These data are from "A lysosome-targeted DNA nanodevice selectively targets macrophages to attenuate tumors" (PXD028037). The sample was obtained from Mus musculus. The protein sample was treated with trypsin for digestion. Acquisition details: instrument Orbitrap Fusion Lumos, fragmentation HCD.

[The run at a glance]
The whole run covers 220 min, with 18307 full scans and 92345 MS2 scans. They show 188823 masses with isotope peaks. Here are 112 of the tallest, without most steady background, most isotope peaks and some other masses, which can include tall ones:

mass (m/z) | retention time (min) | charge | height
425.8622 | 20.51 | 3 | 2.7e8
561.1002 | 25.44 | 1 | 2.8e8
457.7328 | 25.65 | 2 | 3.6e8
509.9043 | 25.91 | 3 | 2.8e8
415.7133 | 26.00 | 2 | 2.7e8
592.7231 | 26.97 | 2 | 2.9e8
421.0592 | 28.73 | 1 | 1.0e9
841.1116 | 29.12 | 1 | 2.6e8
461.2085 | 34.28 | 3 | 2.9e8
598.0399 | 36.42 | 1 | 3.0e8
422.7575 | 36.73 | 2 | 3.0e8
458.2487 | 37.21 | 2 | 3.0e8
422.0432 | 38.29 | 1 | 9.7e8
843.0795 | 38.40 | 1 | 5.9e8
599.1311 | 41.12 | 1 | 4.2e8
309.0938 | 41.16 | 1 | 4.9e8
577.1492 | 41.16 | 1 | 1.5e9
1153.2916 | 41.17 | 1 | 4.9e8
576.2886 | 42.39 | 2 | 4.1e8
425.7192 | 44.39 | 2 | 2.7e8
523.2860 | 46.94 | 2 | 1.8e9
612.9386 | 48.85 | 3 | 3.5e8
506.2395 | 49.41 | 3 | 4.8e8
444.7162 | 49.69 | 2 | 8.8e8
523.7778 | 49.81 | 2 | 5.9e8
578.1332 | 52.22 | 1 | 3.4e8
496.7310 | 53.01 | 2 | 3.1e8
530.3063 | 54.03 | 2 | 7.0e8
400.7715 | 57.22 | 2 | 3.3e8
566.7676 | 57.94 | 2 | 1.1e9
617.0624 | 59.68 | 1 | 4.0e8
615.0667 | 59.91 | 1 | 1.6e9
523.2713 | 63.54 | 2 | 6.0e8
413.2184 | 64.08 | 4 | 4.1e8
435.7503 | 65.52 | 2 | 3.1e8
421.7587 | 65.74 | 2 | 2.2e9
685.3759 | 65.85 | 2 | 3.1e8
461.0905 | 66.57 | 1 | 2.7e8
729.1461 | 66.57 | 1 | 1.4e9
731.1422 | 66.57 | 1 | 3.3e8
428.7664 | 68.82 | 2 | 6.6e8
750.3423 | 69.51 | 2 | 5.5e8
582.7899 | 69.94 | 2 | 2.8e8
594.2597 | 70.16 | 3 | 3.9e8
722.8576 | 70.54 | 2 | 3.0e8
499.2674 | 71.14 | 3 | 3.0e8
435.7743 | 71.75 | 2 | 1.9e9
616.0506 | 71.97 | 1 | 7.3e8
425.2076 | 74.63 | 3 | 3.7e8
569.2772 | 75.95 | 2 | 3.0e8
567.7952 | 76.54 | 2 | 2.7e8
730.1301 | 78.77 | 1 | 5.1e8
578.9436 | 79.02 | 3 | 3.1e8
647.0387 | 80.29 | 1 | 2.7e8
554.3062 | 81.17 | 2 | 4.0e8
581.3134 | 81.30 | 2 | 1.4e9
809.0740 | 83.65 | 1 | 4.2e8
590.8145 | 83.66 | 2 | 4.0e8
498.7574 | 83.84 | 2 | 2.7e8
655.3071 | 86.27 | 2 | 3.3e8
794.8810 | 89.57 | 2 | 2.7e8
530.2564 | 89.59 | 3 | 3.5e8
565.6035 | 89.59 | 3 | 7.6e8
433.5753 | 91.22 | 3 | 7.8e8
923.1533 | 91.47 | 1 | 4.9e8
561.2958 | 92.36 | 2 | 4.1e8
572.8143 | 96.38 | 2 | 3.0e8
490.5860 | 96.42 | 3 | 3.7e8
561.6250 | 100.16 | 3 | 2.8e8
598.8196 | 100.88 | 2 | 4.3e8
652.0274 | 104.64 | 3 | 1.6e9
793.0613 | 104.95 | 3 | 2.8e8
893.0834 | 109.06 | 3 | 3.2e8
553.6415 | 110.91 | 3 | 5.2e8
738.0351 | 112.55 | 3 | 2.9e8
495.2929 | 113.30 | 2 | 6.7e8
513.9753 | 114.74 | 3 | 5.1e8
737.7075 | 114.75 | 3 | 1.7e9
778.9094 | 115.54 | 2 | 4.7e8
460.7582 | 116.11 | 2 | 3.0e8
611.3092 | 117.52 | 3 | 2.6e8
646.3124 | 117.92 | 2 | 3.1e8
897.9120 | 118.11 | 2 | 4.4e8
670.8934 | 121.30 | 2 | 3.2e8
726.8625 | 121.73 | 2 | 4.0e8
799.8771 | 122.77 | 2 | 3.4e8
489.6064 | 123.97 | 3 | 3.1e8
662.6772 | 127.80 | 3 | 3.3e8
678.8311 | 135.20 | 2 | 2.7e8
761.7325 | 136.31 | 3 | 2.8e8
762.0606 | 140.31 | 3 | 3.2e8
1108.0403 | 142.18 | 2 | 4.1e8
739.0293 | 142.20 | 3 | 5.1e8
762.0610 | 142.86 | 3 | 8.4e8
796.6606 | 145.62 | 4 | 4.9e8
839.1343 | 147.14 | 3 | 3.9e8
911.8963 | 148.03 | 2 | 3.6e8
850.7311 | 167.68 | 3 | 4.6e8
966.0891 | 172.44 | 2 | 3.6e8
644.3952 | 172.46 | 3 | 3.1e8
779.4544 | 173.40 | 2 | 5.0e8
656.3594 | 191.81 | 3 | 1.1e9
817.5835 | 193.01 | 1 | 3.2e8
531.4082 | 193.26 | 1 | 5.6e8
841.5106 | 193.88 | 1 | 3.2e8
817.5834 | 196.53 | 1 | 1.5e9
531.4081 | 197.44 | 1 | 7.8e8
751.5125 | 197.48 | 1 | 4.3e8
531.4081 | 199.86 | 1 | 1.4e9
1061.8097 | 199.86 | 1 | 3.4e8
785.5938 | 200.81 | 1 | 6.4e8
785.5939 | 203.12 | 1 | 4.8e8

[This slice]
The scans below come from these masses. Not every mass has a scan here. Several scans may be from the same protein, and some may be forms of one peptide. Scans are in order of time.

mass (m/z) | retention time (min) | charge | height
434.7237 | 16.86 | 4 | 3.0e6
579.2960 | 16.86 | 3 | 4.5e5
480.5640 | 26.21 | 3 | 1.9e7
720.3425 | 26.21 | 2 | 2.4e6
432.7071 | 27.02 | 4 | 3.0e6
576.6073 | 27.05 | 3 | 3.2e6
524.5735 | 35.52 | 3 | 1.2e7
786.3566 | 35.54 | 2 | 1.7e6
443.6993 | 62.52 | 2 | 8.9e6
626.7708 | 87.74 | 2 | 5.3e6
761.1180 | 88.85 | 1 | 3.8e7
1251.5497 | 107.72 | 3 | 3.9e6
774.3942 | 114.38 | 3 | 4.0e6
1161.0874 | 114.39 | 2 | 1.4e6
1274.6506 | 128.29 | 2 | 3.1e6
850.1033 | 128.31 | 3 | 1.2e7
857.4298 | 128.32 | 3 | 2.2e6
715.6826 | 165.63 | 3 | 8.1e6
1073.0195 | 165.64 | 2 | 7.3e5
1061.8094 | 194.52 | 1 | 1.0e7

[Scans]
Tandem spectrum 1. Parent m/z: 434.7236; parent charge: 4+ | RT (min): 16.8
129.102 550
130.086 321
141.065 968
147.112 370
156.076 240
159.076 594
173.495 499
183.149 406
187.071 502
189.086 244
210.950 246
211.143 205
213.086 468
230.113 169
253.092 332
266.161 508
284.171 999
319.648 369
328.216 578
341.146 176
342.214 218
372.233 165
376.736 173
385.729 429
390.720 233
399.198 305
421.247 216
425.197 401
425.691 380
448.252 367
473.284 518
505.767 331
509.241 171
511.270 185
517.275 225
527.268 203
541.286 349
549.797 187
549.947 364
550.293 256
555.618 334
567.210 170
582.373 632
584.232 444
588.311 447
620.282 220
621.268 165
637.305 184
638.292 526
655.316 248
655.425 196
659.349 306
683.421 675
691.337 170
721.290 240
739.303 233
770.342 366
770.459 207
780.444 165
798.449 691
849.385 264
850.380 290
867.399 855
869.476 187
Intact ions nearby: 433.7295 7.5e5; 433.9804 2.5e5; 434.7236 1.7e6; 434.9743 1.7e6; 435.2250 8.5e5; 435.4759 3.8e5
Putative peptide: ADTSRKPLPDQQDHK (confidence 99%)
From: Leupaxin (Lpxn, Q99N69)
Fragment assignments: {"y1-H2O": 129.102, "y1-NH3": 130.086, "y1": 147.112, "a2": 159.076, "b2": 187.071, "y2-H2O": 266.161, "y2": 284.171, "y5-NH3^2": 319.648, "internal PDQ": 341.146, "internal SRK": 372.233, "y3": 399.198, "y7-H2O^2": 425.197, "y7-NH3^2": 425.691, "internal TSRK": 473.284, "y4-H2O": 509.241, "y13^3": 517.275, "b10^2": 541.286, "y14^3": 555.618, "internal PDQQD": 584.232, "y5-H2O": 637.305, "y5-NH3": 638.292, "y5": 655.316, "b6": 659.349, "internal PDQQDH": 721.290, "y6": 770.342, "y7-H2O": 849.385, "y7-NH3": 850.380, "y7": 867.399, "b8": 869.476}

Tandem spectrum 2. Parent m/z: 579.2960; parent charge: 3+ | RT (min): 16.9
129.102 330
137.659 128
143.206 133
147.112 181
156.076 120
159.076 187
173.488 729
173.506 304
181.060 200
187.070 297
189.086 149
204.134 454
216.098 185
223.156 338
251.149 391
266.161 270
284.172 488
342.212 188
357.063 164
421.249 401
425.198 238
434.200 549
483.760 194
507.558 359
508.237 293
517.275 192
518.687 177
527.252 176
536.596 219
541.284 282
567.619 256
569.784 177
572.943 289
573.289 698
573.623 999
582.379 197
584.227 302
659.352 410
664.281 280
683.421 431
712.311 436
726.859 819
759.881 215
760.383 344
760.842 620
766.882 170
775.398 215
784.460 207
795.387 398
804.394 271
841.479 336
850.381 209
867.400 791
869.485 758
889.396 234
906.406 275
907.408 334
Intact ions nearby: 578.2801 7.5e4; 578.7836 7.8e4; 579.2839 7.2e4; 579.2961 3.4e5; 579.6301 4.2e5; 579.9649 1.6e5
The same neutral mass as scan 1, at another charge and at about the same time. The peaks in common include scan 1's b2, b6, b8, b10^2, y1, y2, y7 and y13^3.
Putative peptide: ADTSRKPLPDQQDHK (confidence 99%)
From: Leupaxin (Lpxn, Q99N69)
Fragment assignments: {"y1-H2O": 129.102, "y1": 147.112, "a2": 159.076, "b2": 187.070, "internal TS": 189.086, "y2-H2O": 266.161, "y2": 284.172, "y7-H2O^2": 425.198, "y7^2": 434.200, "y13^3": 517.275, "y4": 527.252, "b10^2": 541.284, "prec-H2O^3": 573.289, "prec-NH3^3": 573.623, "internal PDQQD": 584.227, "b6": 659.352, "b13^2": 726.859, "y13-NH3^2": 766.882, "y13^2": 775.398, "b14^2": 795.387, "y7-NH3": 850.381, "y7": 867.400, "b8": 869.485}

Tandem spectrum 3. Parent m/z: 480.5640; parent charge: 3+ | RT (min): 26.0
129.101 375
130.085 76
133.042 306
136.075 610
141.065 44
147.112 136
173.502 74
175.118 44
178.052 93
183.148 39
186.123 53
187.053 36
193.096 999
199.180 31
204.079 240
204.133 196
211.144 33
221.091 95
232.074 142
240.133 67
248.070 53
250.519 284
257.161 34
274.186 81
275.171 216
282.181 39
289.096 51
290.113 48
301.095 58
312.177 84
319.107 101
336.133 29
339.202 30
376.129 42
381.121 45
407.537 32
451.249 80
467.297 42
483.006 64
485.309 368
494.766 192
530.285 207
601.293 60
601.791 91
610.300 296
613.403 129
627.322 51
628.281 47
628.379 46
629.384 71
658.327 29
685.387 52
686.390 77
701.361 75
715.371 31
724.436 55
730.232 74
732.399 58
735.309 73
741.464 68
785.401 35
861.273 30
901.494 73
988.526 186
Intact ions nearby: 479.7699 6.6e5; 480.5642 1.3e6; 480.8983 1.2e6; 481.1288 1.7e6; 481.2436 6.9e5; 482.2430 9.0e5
Putative peptide: GYC[Carbamidomethyl]ASC[Carbamidomethyl]QKPIAGK (confidence 99%)
From: Leupaxin (Lpxn, Q99N69)
Fragment assignments: {"y1-H2O": 129.101, "y1-NH3": 130.085, "imm C(cam)": 133.042, "imm Y": 136.075, "y1": 147.112, "internal PI-CO": 183.148, "y2-H2O": 186.123, "a2": 193.096, "internal C[Carbamidomethyl]A-CO": 204.079, "y2": 204.133, "internal PI": 211.144, "b2": 221.091, "internal C[Carbamidomethyl]A": 232.074, "internal SC[Carbamidomethyl]": 248.070, "y3-H2O": 257.161, "y3": 275.171, "internal PIA": 282.181, "internal C[Carbamidomethyl]Q": 289.096, "internal C[Carbamidomethyl]AS-H2O": 301.095, "internal C[Carbamidomethyl]AS": 319.107, "internal PIAG": 339.202, "internal SC[Carbamidomethyl]Q": 376.129, "b3": 381.121, "y8^2": 451.249, "internal QKPI": 467.297, "y5": 485.309, "y9^2": 494.766, "y10^2": 530.285, "y11-H2O^2": 601.293, "y11-NH3^2": 601.791, "y11^2": 610.300, "y6": 613.403, "y7-NH3": 724.436, "y7": 741.464, "y8": 901.494, "y9": 988.526}

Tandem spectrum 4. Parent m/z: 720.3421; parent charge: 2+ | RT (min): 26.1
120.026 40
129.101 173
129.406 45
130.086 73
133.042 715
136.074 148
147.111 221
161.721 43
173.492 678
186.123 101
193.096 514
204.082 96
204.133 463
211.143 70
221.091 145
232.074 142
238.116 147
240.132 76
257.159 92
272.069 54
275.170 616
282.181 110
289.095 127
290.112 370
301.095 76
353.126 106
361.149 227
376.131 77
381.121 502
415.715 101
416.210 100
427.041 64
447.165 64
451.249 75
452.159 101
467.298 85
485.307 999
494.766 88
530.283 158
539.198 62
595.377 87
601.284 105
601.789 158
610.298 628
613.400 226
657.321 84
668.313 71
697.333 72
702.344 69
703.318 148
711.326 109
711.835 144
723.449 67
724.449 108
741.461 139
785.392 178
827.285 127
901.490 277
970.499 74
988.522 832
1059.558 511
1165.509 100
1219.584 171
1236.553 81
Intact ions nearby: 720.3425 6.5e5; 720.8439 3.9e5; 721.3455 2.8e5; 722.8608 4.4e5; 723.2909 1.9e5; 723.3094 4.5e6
Same neutral mass as scan 3, at another charge and at about the same time. Recurring here: that scan's y6, y7, y8, y8^2, y9, y9^2, y10^2 and y11^2.
Putative peptide: GYC[Carbamidomethyl]ASC[Carbamidomethyl]QKPIAGK (confidence 99%)
From: Leupaxin (Lpxn, Q99N69)
Fragment assignments: {"y1-H2O": 129.101, "y1-NH3": 130.086, "imm C(cam)": 133.042, "imm Y": 136.074, "y1": 147.111, "y2-H2O": 186.123, "a2": 193.096, "y2": 204.133, "internal PI": 211.143, "b2": 221.091, "internal C[Carbamidomethyl]A": 232.074, "y3-H2O": 257.159, "y3": 275.170, "internal PIA": 282.181, "internal C[Carbamidomethyl]Q": 289.095, "a3": 353.126, "b3": 381.121, "internal ASC[Carbamidomethyl]Q": 447.165, "y8^2": 451.249, "b4": 452.159, "internal QKPI": 467.298, "y5": 485.307, "y9^2": 494.766, "y10^2": 530.283, "b5": 539.198, "y11-H2O^2": 601.284, "y11-NH3^2": 601.789, "y11^2": 610.298, "y6": 613.400, "prec-H2O^2": 711.326, "prec-NH3^2": 711.835, "y7": 741.461, "b7": 827.285, "y8": 901.490, "y9-H2O": 970.499, "y9": 988.522, "y10": 1059.558, "b10": 1165.509, "y11": 1219.584, "b11": 1236.553}

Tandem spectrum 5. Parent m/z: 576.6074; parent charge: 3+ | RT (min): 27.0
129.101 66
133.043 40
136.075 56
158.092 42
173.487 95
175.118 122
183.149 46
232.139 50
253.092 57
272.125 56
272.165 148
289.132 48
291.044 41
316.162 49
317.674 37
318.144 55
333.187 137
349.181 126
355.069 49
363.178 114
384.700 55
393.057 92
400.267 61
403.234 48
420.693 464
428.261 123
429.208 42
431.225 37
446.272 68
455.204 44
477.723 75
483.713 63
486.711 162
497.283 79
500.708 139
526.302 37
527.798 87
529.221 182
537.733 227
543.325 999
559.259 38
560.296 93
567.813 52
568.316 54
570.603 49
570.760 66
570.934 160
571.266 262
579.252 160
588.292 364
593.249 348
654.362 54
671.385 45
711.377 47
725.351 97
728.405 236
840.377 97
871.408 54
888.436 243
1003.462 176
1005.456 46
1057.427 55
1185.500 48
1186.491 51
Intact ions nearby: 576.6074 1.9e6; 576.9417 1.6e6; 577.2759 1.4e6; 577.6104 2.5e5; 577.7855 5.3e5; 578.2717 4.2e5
Putative peptide: RGTLC[Carbamidomethyl]HDC[Carbamidomethyl]GQPITGR (confidence 99%)
From: Leupaxin (Lpxn, Q99N69)
Fragment assignments: {"imm C(cam)": 133.043, "b3^2": 158.092, "y1": 175.118, "y2": 232.139, "internal HD": 253.092, "y5^2": 272.165, "y3-NH3": 316.162, "y3": 333.187, "b6^2": 363.178, "a4": 400.267, "b7^2": 420.693, "b4": 428.261, "y4": 446.272, "b8^2": 500.708, "y5-NH3": 526.302, "b9^2": 529.221, "y5": 543.325, "a5": 560.296, "prec-H2O^3": 570.603, "y10^2": 570.760, "prec-NH3^3": 570.934, "b5-NH3": 571.266, "b5": 588.292, "b10^2": 593.249, "y6-NH3": 654.362, "y6": 671.385, "y7-NH3": 711.377, "b6": 725.351, "y7": 728.405, "b7": 840.377, "y8-NH3": 871.408, "y8": 888.436, "y9": 1003.462, "b9": 1057.427}

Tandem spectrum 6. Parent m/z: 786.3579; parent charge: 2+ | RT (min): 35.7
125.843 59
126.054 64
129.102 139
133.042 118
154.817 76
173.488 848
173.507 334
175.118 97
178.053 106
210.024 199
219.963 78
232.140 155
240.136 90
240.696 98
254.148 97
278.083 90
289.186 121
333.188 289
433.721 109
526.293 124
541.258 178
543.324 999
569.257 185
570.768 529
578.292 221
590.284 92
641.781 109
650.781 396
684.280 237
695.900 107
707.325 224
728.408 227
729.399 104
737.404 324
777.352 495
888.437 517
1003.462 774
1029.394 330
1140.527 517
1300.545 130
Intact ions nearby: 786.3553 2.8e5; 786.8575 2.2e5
Compared with scan 5, this peptide measures about 156.10 Da lighter. The peaks in common include scan 5's y1, y2, y3, y5, y7, y8, y9 and y10^2. Shifted by that mass: scan 5's b6 to 569.257 (b5 here), b7 to 684.280 (b6 here).
Putative peptide: GTLC[Carbamidomethyl]HDC[Carbamidomethyl]GQPITGR (confidence 99%)
From: Leupaxin (Lpxn, Q99N69)
Fragment assignments: {"imm C(cam)": 133.042, "y1": 175.118, "y2": 232.140, "b3-H2O": 254.148, "y3": 333.188, "y5-NH3": 526.293, "a5": 541.258, "y5": 543.324, "b5": 569.257, "y10^2": 570.768, "y11-H2O^2": 641.781, "y11^2": 650.781, "b6": 684.280, "y12^2": 707.325, "y7": 728.408, "prec-H2O^2": 777.352, "y8": 888.437, "y9": 1003.462, "b9": 1029.394, "y10": 1140.527, "y11": 1300.545}

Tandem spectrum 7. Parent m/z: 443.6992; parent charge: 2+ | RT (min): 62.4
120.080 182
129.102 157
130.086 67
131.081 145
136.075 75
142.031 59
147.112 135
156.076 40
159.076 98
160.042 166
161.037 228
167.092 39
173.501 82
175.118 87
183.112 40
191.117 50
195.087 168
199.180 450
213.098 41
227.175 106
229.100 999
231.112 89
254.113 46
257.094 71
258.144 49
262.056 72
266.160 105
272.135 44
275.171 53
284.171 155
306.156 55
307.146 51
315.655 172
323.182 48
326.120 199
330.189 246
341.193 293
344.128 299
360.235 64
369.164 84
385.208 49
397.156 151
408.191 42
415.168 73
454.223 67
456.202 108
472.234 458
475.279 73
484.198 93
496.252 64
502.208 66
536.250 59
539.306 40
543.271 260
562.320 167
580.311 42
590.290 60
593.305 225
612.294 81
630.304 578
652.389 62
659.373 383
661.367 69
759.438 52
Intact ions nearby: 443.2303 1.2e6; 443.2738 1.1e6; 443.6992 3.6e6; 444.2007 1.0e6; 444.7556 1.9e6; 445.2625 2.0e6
Putative peptide: C[Pyro-carbamidomethyl]ISAMGHK (confidence 75%)
From: Leupaxin (Lpxn, Q99N69), if the peptide is right
Fragment assignments: {"y1-H2O": 129.102, "y1-NH3": 130.086, "internal SA-CO": 131.081, "y1": 147.112, "internal SA": 159.076, "internal GH-CO": 167.092, "internal GH": 195.087, "a2": 229.100, "b2": 257.094, "y2-H2O": 266.160, "y2": 284.171, "y6-NH3^2": 307.146, "y6^2": 315.655, "y3-H2O": 323.182, "b3-H2O": 326.120, "y3": 341.193, "b3": 344.128, "b4-H2O": 397.156, "b4": 415.168, "y4-H2O": 454.223, "y4": 472.234, "y5": 543.271, "y6-H2O": 612.294, "y6": 630.304}

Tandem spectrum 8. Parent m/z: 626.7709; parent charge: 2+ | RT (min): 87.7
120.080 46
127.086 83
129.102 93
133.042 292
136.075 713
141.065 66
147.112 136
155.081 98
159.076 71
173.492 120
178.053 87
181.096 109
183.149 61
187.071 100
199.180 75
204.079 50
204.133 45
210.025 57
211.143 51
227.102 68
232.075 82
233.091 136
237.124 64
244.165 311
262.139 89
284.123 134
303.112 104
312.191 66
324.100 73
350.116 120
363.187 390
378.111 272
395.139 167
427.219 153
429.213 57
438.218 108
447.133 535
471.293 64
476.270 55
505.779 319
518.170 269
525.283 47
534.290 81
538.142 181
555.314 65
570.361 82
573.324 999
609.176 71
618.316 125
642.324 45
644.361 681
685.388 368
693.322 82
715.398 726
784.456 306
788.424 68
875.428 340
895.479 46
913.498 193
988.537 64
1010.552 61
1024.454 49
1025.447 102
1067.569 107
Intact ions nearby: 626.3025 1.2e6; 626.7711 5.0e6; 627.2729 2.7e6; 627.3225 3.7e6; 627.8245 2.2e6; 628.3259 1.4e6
Putative peptide: C[Pyro-carbamidomethyl]AYC[Carbamidomethyl]AAPITDK (confidence 70%)
From: Leupaxin (Lpxn, Q99N69), if the peptide is right
Fragment assignments: {"y1-H2O": 129.102, "imm C(cam)": 133.042, "imm Y": 136.075, "y1": 147.112, "internal PI-CO": 183.149, "internal C[Carbamidomethyl]A-CO": 204.079, "internal PI": 211.143, "internal C[Carbamidomethyl]A": 232.075, "y2": 262.139, "internal C[Carbamidomethyl]AA": 303.112, "internal PIT": 312.191, "internal YC[Carbamidomethyl]": 324.100, "a3": 350.116, "y3": 363.187, "b3": 378.111, "internal AYC[Carbamidomethyl]": 395.139, "internal PITD": 427.219, "y8-H2O^2": 429.213, "y8^2": 438.218, "y4": 476.270, "b4": 538.142, "y5-H2O": 555.314, "y5": 573.324, "b5": 609.176, "y6": 644.361, "y7": 715.398, "y8": 875.428}

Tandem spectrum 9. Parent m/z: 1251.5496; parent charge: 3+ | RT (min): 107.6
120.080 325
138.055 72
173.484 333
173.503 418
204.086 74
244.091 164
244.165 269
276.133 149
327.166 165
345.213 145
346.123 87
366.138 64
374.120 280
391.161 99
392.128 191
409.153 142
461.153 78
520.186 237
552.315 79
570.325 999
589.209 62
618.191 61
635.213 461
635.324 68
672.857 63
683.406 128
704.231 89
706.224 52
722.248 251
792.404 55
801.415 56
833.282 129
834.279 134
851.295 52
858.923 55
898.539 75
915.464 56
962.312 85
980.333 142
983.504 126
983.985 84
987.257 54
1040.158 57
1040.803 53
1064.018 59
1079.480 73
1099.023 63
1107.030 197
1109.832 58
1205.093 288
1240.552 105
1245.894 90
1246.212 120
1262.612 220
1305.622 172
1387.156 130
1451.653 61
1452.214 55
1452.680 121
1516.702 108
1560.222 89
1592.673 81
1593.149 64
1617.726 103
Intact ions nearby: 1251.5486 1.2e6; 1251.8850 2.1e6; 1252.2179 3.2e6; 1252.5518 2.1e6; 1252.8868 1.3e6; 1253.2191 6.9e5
Putative peptide: C[Pyro-carbamidomethyl]TFQDSEEYSNPVSC[Carbamidomethyl]HLDQQSTEESKIPQTPK (confidence 70%)
From: Leupaxin (Lpxn, Q99N69), if the peptide is right
Fragment assignments: {"imm F": 120.080, "internal QD": 244.091, "y2": 244.165, "internal FQ": 276.133, "internal PQT": 327.166, "y3": 345.213, "internal SEE": 346.123, "b3-H2O": 374.120, "internal FQD": 391.161, "b3": 392.128, "internal DSEE": 461.153, "b4": 520.186, "y5-H2O": 552.315, "y5": 570.325, "b5-NH3": 618.191, "b5": 635.213, "y12^2": 672.857, "y6": 683.406, "b6-H2O": 704.231, "b6": 722.248, "y14-NH3^2": 792.404, "b7-H2O": 833.282, "b7-H2O+i": 834.279, "b7": 851.295, "y8": 898.539, "b8-H2O": 962.312, "b8": 980.333, "y17^2": 983.504, "y19^2": 1107.030, "y21^2": 1205.093, "prec-NH3^3": 1245.894, "y23^2": 1305.622, "y24^2": 1387.156}

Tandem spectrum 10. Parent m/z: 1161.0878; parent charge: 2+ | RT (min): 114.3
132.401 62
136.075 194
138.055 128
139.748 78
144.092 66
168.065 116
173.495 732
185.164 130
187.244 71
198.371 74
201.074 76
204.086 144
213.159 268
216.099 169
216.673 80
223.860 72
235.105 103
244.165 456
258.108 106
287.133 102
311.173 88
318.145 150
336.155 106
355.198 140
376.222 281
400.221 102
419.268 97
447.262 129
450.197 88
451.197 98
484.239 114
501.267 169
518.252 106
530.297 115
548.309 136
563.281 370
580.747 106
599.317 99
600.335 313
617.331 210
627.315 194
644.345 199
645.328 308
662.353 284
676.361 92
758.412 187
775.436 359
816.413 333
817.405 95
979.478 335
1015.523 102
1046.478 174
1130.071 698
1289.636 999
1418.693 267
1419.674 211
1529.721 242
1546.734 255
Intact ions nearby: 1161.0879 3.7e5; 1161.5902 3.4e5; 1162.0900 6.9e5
Putative peptide: LVYATNIQEPNVYSEVQEPK (confidence 99%)
From: Leupaxin (Lpxn, Q99N69)
Fragment assignments: {"imm Y": 136.075, "a2": 185.164, "b2": 213.159, "internal TN": 216.099, "y2": 244.165, "internal QE": 258.108, "internal ATN": 287.133, "internal PNV": 311.173, "internal YAT-H2O": 318.145, "internal YAT": 336.155, "y3-H2O": 355.198, "b3": 376.222, "internal ATNI": 400.221, "a4": 419.268, "b4": 447.262, "internal YATN": 450.197, "y4-NH3": 484.239, "y4": 501.267, "b5-H2O": 530.297, "b5": 548.309, "y5": 600.335, "b6-H2O": 644.345, "y11^2": 645.328, "b6": 662.353, "b7-NH3": 758.412, "b7": 775.436, "y7": 816.413, "y8": 979.478, "b9-NH3": 1015.523, "y18-NH3^2": 1046.478, "y11": 1289.636, "y12": 1418.693, "y13-NH3": 1529.721, "y13": 1546.734}

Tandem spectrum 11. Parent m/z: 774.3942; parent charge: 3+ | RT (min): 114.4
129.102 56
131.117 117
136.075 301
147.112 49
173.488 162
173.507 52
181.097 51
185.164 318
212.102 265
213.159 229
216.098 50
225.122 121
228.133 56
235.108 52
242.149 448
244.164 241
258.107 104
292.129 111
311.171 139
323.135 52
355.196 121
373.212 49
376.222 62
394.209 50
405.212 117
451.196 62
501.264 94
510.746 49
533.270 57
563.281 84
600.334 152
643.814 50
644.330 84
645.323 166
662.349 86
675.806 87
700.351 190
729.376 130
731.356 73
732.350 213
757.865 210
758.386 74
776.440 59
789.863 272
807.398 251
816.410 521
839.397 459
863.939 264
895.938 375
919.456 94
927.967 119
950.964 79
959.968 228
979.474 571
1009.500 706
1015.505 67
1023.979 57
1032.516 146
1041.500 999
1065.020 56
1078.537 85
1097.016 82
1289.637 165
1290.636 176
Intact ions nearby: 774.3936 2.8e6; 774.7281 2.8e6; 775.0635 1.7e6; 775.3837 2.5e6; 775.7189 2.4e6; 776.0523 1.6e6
Same neutral mass as scan 10, in a different charge state and at about the same time. Recurring here: scan 10's b6, y2, y4, y5, y7, y8, y11 and y11^2.
Putative peptide: LVYATNIQEPNVYSEVQEPK (confidence 99%)
From: Leupaxin (Lpxn, Q99N69)
Fragment assignments: {"y1-H2O": 129.102, "imm Y": 136.075, "y1": 147.112, "a2": 185.164, "b2": 213.159, "y2": 244.164, "internal PNV": 311.171, "y3-H2O": 355.196, "y3": 373.212, "b3": 376.222, "y4": 501.264, "y5": 600.334, "b6-H2O": 644.330, "y11^2": 645.323, "b6": 662.349, "y6": 729.376, "y7": 816.410, "y8": 979.474, "b9-NH3": 1015.505, "y9": 1078.537, "y11": 1289.637, "y11+i": 1290.636}

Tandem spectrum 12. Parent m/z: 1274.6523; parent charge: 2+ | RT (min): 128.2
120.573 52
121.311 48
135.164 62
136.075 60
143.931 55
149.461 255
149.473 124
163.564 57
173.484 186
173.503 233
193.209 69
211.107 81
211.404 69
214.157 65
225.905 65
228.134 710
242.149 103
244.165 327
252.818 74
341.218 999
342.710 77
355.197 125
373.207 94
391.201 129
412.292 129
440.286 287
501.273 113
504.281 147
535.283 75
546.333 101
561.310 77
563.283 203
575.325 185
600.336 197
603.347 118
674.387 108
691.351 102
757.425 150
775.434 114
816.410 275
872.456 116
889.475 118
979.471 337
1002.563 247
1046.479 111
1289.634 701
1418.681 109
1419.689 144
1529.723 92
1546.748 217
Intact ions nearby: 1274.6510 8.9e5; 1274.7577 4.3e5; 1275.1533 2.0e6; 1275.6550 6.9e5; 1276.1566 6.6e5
Relative to scan 10, this peptide measures about 227.13 Da heavier. Shared peaks include that scan's y2, y4, y5, y7, y8, y11, y12 and y13. Shifted by that mass: scan 10's b2 to 440.286 (b4 here), b3 to 603.347 (b5 here), b4 to 674.387 (b6 here), b5 to 775.434 (b7 here), b6 to 889.475 (b8 here).
Putative peptide: VQLVYATNIQEPNVYSEVQEPK (confidence 99%)
From: Leupaxin (Lpxn, Q99N69)
Fragment assignments: {"imm Y": 136.075, "b2-NH3": 211.107, "b2": 228.134, "internal QL": 242.149, "y2": 244.165, "b3": 341.218, "y3-H2O": 355.197, "y3": 373.207, "a4": 412.292, "b4": 440.286, "y4": 501.273, "internal QLVY": 504.281, "y5": 600.336, "b5": 603.347, "b6": 674.387, "b7-H2O": 757.425, "b7": 775.434, "y7": 816.410, "b8-NH3": 872.456, "b8": 889.475, "y8": 979.471, "b9": 1002.563, "y11": 1289.634, "y12": 1418.681, "y12+i": 1419.689, "y13-NH3": 1529.723, "y13": 1546.748}

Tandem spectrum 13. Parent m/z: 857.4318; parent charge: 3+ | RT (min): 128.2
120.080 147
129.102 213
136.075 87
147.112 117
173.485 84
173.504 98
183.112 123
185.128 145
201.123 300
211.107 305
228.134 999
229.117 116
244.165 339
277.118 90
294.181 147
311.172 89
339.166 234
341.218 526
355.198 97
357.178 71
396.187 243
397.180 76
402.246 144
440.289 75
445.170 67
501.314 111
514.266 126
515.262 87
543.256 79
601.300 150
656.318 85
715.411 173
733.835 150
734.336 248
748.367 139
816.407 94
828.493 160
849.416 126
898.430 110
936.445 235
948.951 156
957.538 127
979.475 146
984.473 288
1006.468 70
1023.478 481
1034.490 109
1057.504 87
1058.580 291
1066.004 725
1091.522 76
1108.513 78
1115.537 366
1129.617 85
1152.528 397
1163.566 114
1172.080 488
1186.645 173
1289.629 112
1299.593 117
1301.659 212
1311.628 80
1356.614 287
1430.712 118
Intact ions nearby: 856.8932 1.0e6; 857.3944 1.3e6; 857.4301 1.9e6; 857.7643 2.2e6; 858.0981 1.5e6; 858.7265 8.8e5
Compared with scan 12, this peptide measures about 21.98 Da heavier. Shared peaks include scan 12's b2, b3, b4, y2, y7, y8 and y11.
Putative peptide: VQLVYATNIQEPNVYSEVQEPK with a sodium ion in place of a proton (+21.982 Da) (unlocalised) (confidence 90%)
From: Leupaxin (Lpxn, Q99N69)
Fragment assignments: {"y1-H2O": 129.102, "imm Y": 136.075, "y1": 147.112, "internal EV-CO": 201.123, "b2-NH3": 211.107, "b2": 228.134, "internal EV": 229.117, "y2": 244.165, "internal PNV": 311.172, "internal EVQ-H2O": 339.166, "b3": 341.218, "y3-H2O": 355.198, "internal EVQ": 357.178, "b4": 440.289, "y7": 816.407, "y15^2": 898.430, "y16^2": 948.951, "y8": 979.475, "y17^2": 984.473, "y18-NH3^2": 1057.504, "y18^2": 1066.004, "y19^2": 1115.537, "y20-NH3^2": 1163.566, "y20^2": 1172.080, "y11": 1289.629}

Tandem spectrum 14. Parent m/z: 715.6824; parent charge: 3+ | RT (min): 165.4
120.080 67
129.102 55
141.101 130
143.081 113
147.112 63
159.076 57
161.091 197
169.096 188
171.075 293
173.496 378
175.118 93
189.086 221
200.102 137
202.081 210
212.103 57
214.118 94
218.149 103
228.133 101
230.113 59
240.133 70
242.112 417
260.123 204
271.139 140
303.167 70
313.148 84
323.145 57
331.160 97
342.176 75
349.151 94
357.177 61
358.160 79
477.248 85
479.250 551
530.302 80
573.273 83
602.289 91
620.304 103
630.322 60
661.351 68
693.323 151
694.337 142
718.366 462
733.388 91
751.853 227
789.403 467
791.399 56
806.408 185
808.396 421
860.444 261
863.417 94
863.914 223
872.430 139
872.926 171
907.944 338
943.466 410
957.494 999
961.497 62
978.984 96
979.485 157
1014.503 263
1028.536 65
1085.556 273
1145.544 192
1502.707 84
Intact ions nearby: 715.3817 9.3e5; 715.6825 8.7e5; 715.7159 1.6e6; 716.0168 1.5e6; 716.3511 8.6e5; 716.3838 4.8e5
Putative peptide: TSAAAQLDELMAHLSEMQAK (confidence 99%)
From: Leupaxin (Lpxn, Q99N69)
Fragment assignments: {"y1-H2O": 129.102, "internal AA": 143.081, "y1": 147.112, "internal SA": 159.076, "a2": 161.091, "b2-H2O": 171.075, "b2": 189.086, "internal AQ": 200.102, "internal SAA-H2O": 212.103, "internal AAA": 214.118, "y2": 218.149, "internal SAA": 230.113, "b3-H2O": 242.112, "b3": 260.123, "internal AAQ": 271.139, "a4": 303.167, "b4-H2O": 313.148, "b4": 331.160, "internal AAAQ": 342.176, "internal QLD": 357.177, "internal LDE": 358.160, "y4": 477.248, "y10^2": 573.273, "y6": 693.323, "y12^2": 694.337, "y13^2": 751.853, "y7": 806.408, "y14^2": 808.396, "y15-H2O^2": 863.417, "y15-NH3^2": 863.914, "y15^2": 872.430, "y15^2+i": 872.926, "y16^2": 907.944, "y8": 943.466, "y18^2": 978.984, "y18^2+i": 979.485, "y9": 1014.503, "y10": 1145.544, "y13": 1502.707}
Apparently also in the isolation window: SNFSLAILNVGAPAAGMNAAVR/3 at m/z 715.38, with y1 175.118, b2 202.081, b3 349.151, y5 530.302, b6 620.304, y7 718.366, b7 733.388, y8 789.403, y9 860.444, y10 957.494, y11 1028.536, y12 1085.556

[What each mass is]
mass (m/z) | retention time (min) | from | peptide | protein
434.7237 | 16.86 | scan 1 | ADTSRKPLPDQQDHK | Lpxn
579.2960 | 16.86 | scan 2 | ADTSRKPLPDQQDHK | Lpxn
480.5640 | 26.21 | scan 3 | GYC[Carbamidomethyl]ASC[Carbamidomethyl]QKPIAGK | Lpxn
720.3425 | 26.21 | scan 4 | GYC[Carbamidomethyl]ASC[Carbamidomethyl]QKPIAGK | Lpxn
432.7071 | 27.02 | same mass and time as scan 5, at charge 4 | RGTLC[Carbamidomethyl]HDC[Carbamidomethyl]GQPITGR | Lpxn
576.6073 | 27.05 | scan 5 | RGTLC[Carbamidomethyl]HDC[Carbamidomethyl]GQPITGR | Lpxn
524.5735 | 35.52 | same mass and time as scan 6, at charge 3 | GTLC[Carbamidomethyl]HDC[Carbamidomethyl]GQPITGR | Lpxn
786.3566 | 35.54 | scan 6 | GTLC[Carbamidomethyl]HDC[Carbamidomethyl]GQPITGR | Lpxn
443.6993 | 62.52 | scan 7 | C[Pyro-carbamidomethyl]ISAMGHK (uncertain) | Lpxn, if the peptide is right
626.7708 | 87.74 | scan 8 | C[Pyro-carbamidomethyl]AYC[Carbamidomethyl]AAPITDK (uncertain) | Lpxn, if the peptide is right
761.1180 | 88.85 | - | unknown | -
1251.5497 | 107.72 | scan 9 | C[Pyro-carbamidomethyl]TFQDSEEYSNPVSC[Carbamidomethyl]HLDQQSTEESKIPQTPK (uncertain) | Lpxn, if the peptide is right
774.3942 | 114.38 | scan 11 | LVYATNIQEPNVYSEVQEPK | Lpxn
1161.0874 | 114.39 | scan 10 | LVYATNIQEPNVYSEVQEPK | Lpxn
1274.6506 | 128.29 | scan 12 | VQLVYATNIQEPNVYSEVQEPK | Lpxn
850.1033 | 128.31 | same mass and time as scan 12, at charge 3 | VQLVYATNIQEPNVYSEVQEPK | Lpxn
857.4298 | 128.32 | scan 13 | VQLVYATNIQEPNVYSEVQEPK with a sodium ion in place of a proton (+21.982 Da); the site is not settled | Lpxn
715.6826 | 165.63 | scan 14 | TSAAAQLDELMAHLSEMQAK | Lpxn
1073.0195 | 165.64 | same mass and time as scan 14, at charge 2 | TSAAAQLDELMAHLSEMQAK | Lpxn
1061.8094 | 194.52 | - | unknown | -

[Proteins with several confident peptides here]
- Scans 1, 2, 3, 4, 5, 6, 10, 11, 12, 13 and 14: 7 peptides of Leupaxin (Lpxn, Q99N69). These scans cover residues 58-79, 87-106, 111-125, 150-162 and 325-339 of its 386 residues. Scans 7, 8 and 9 may belong here too.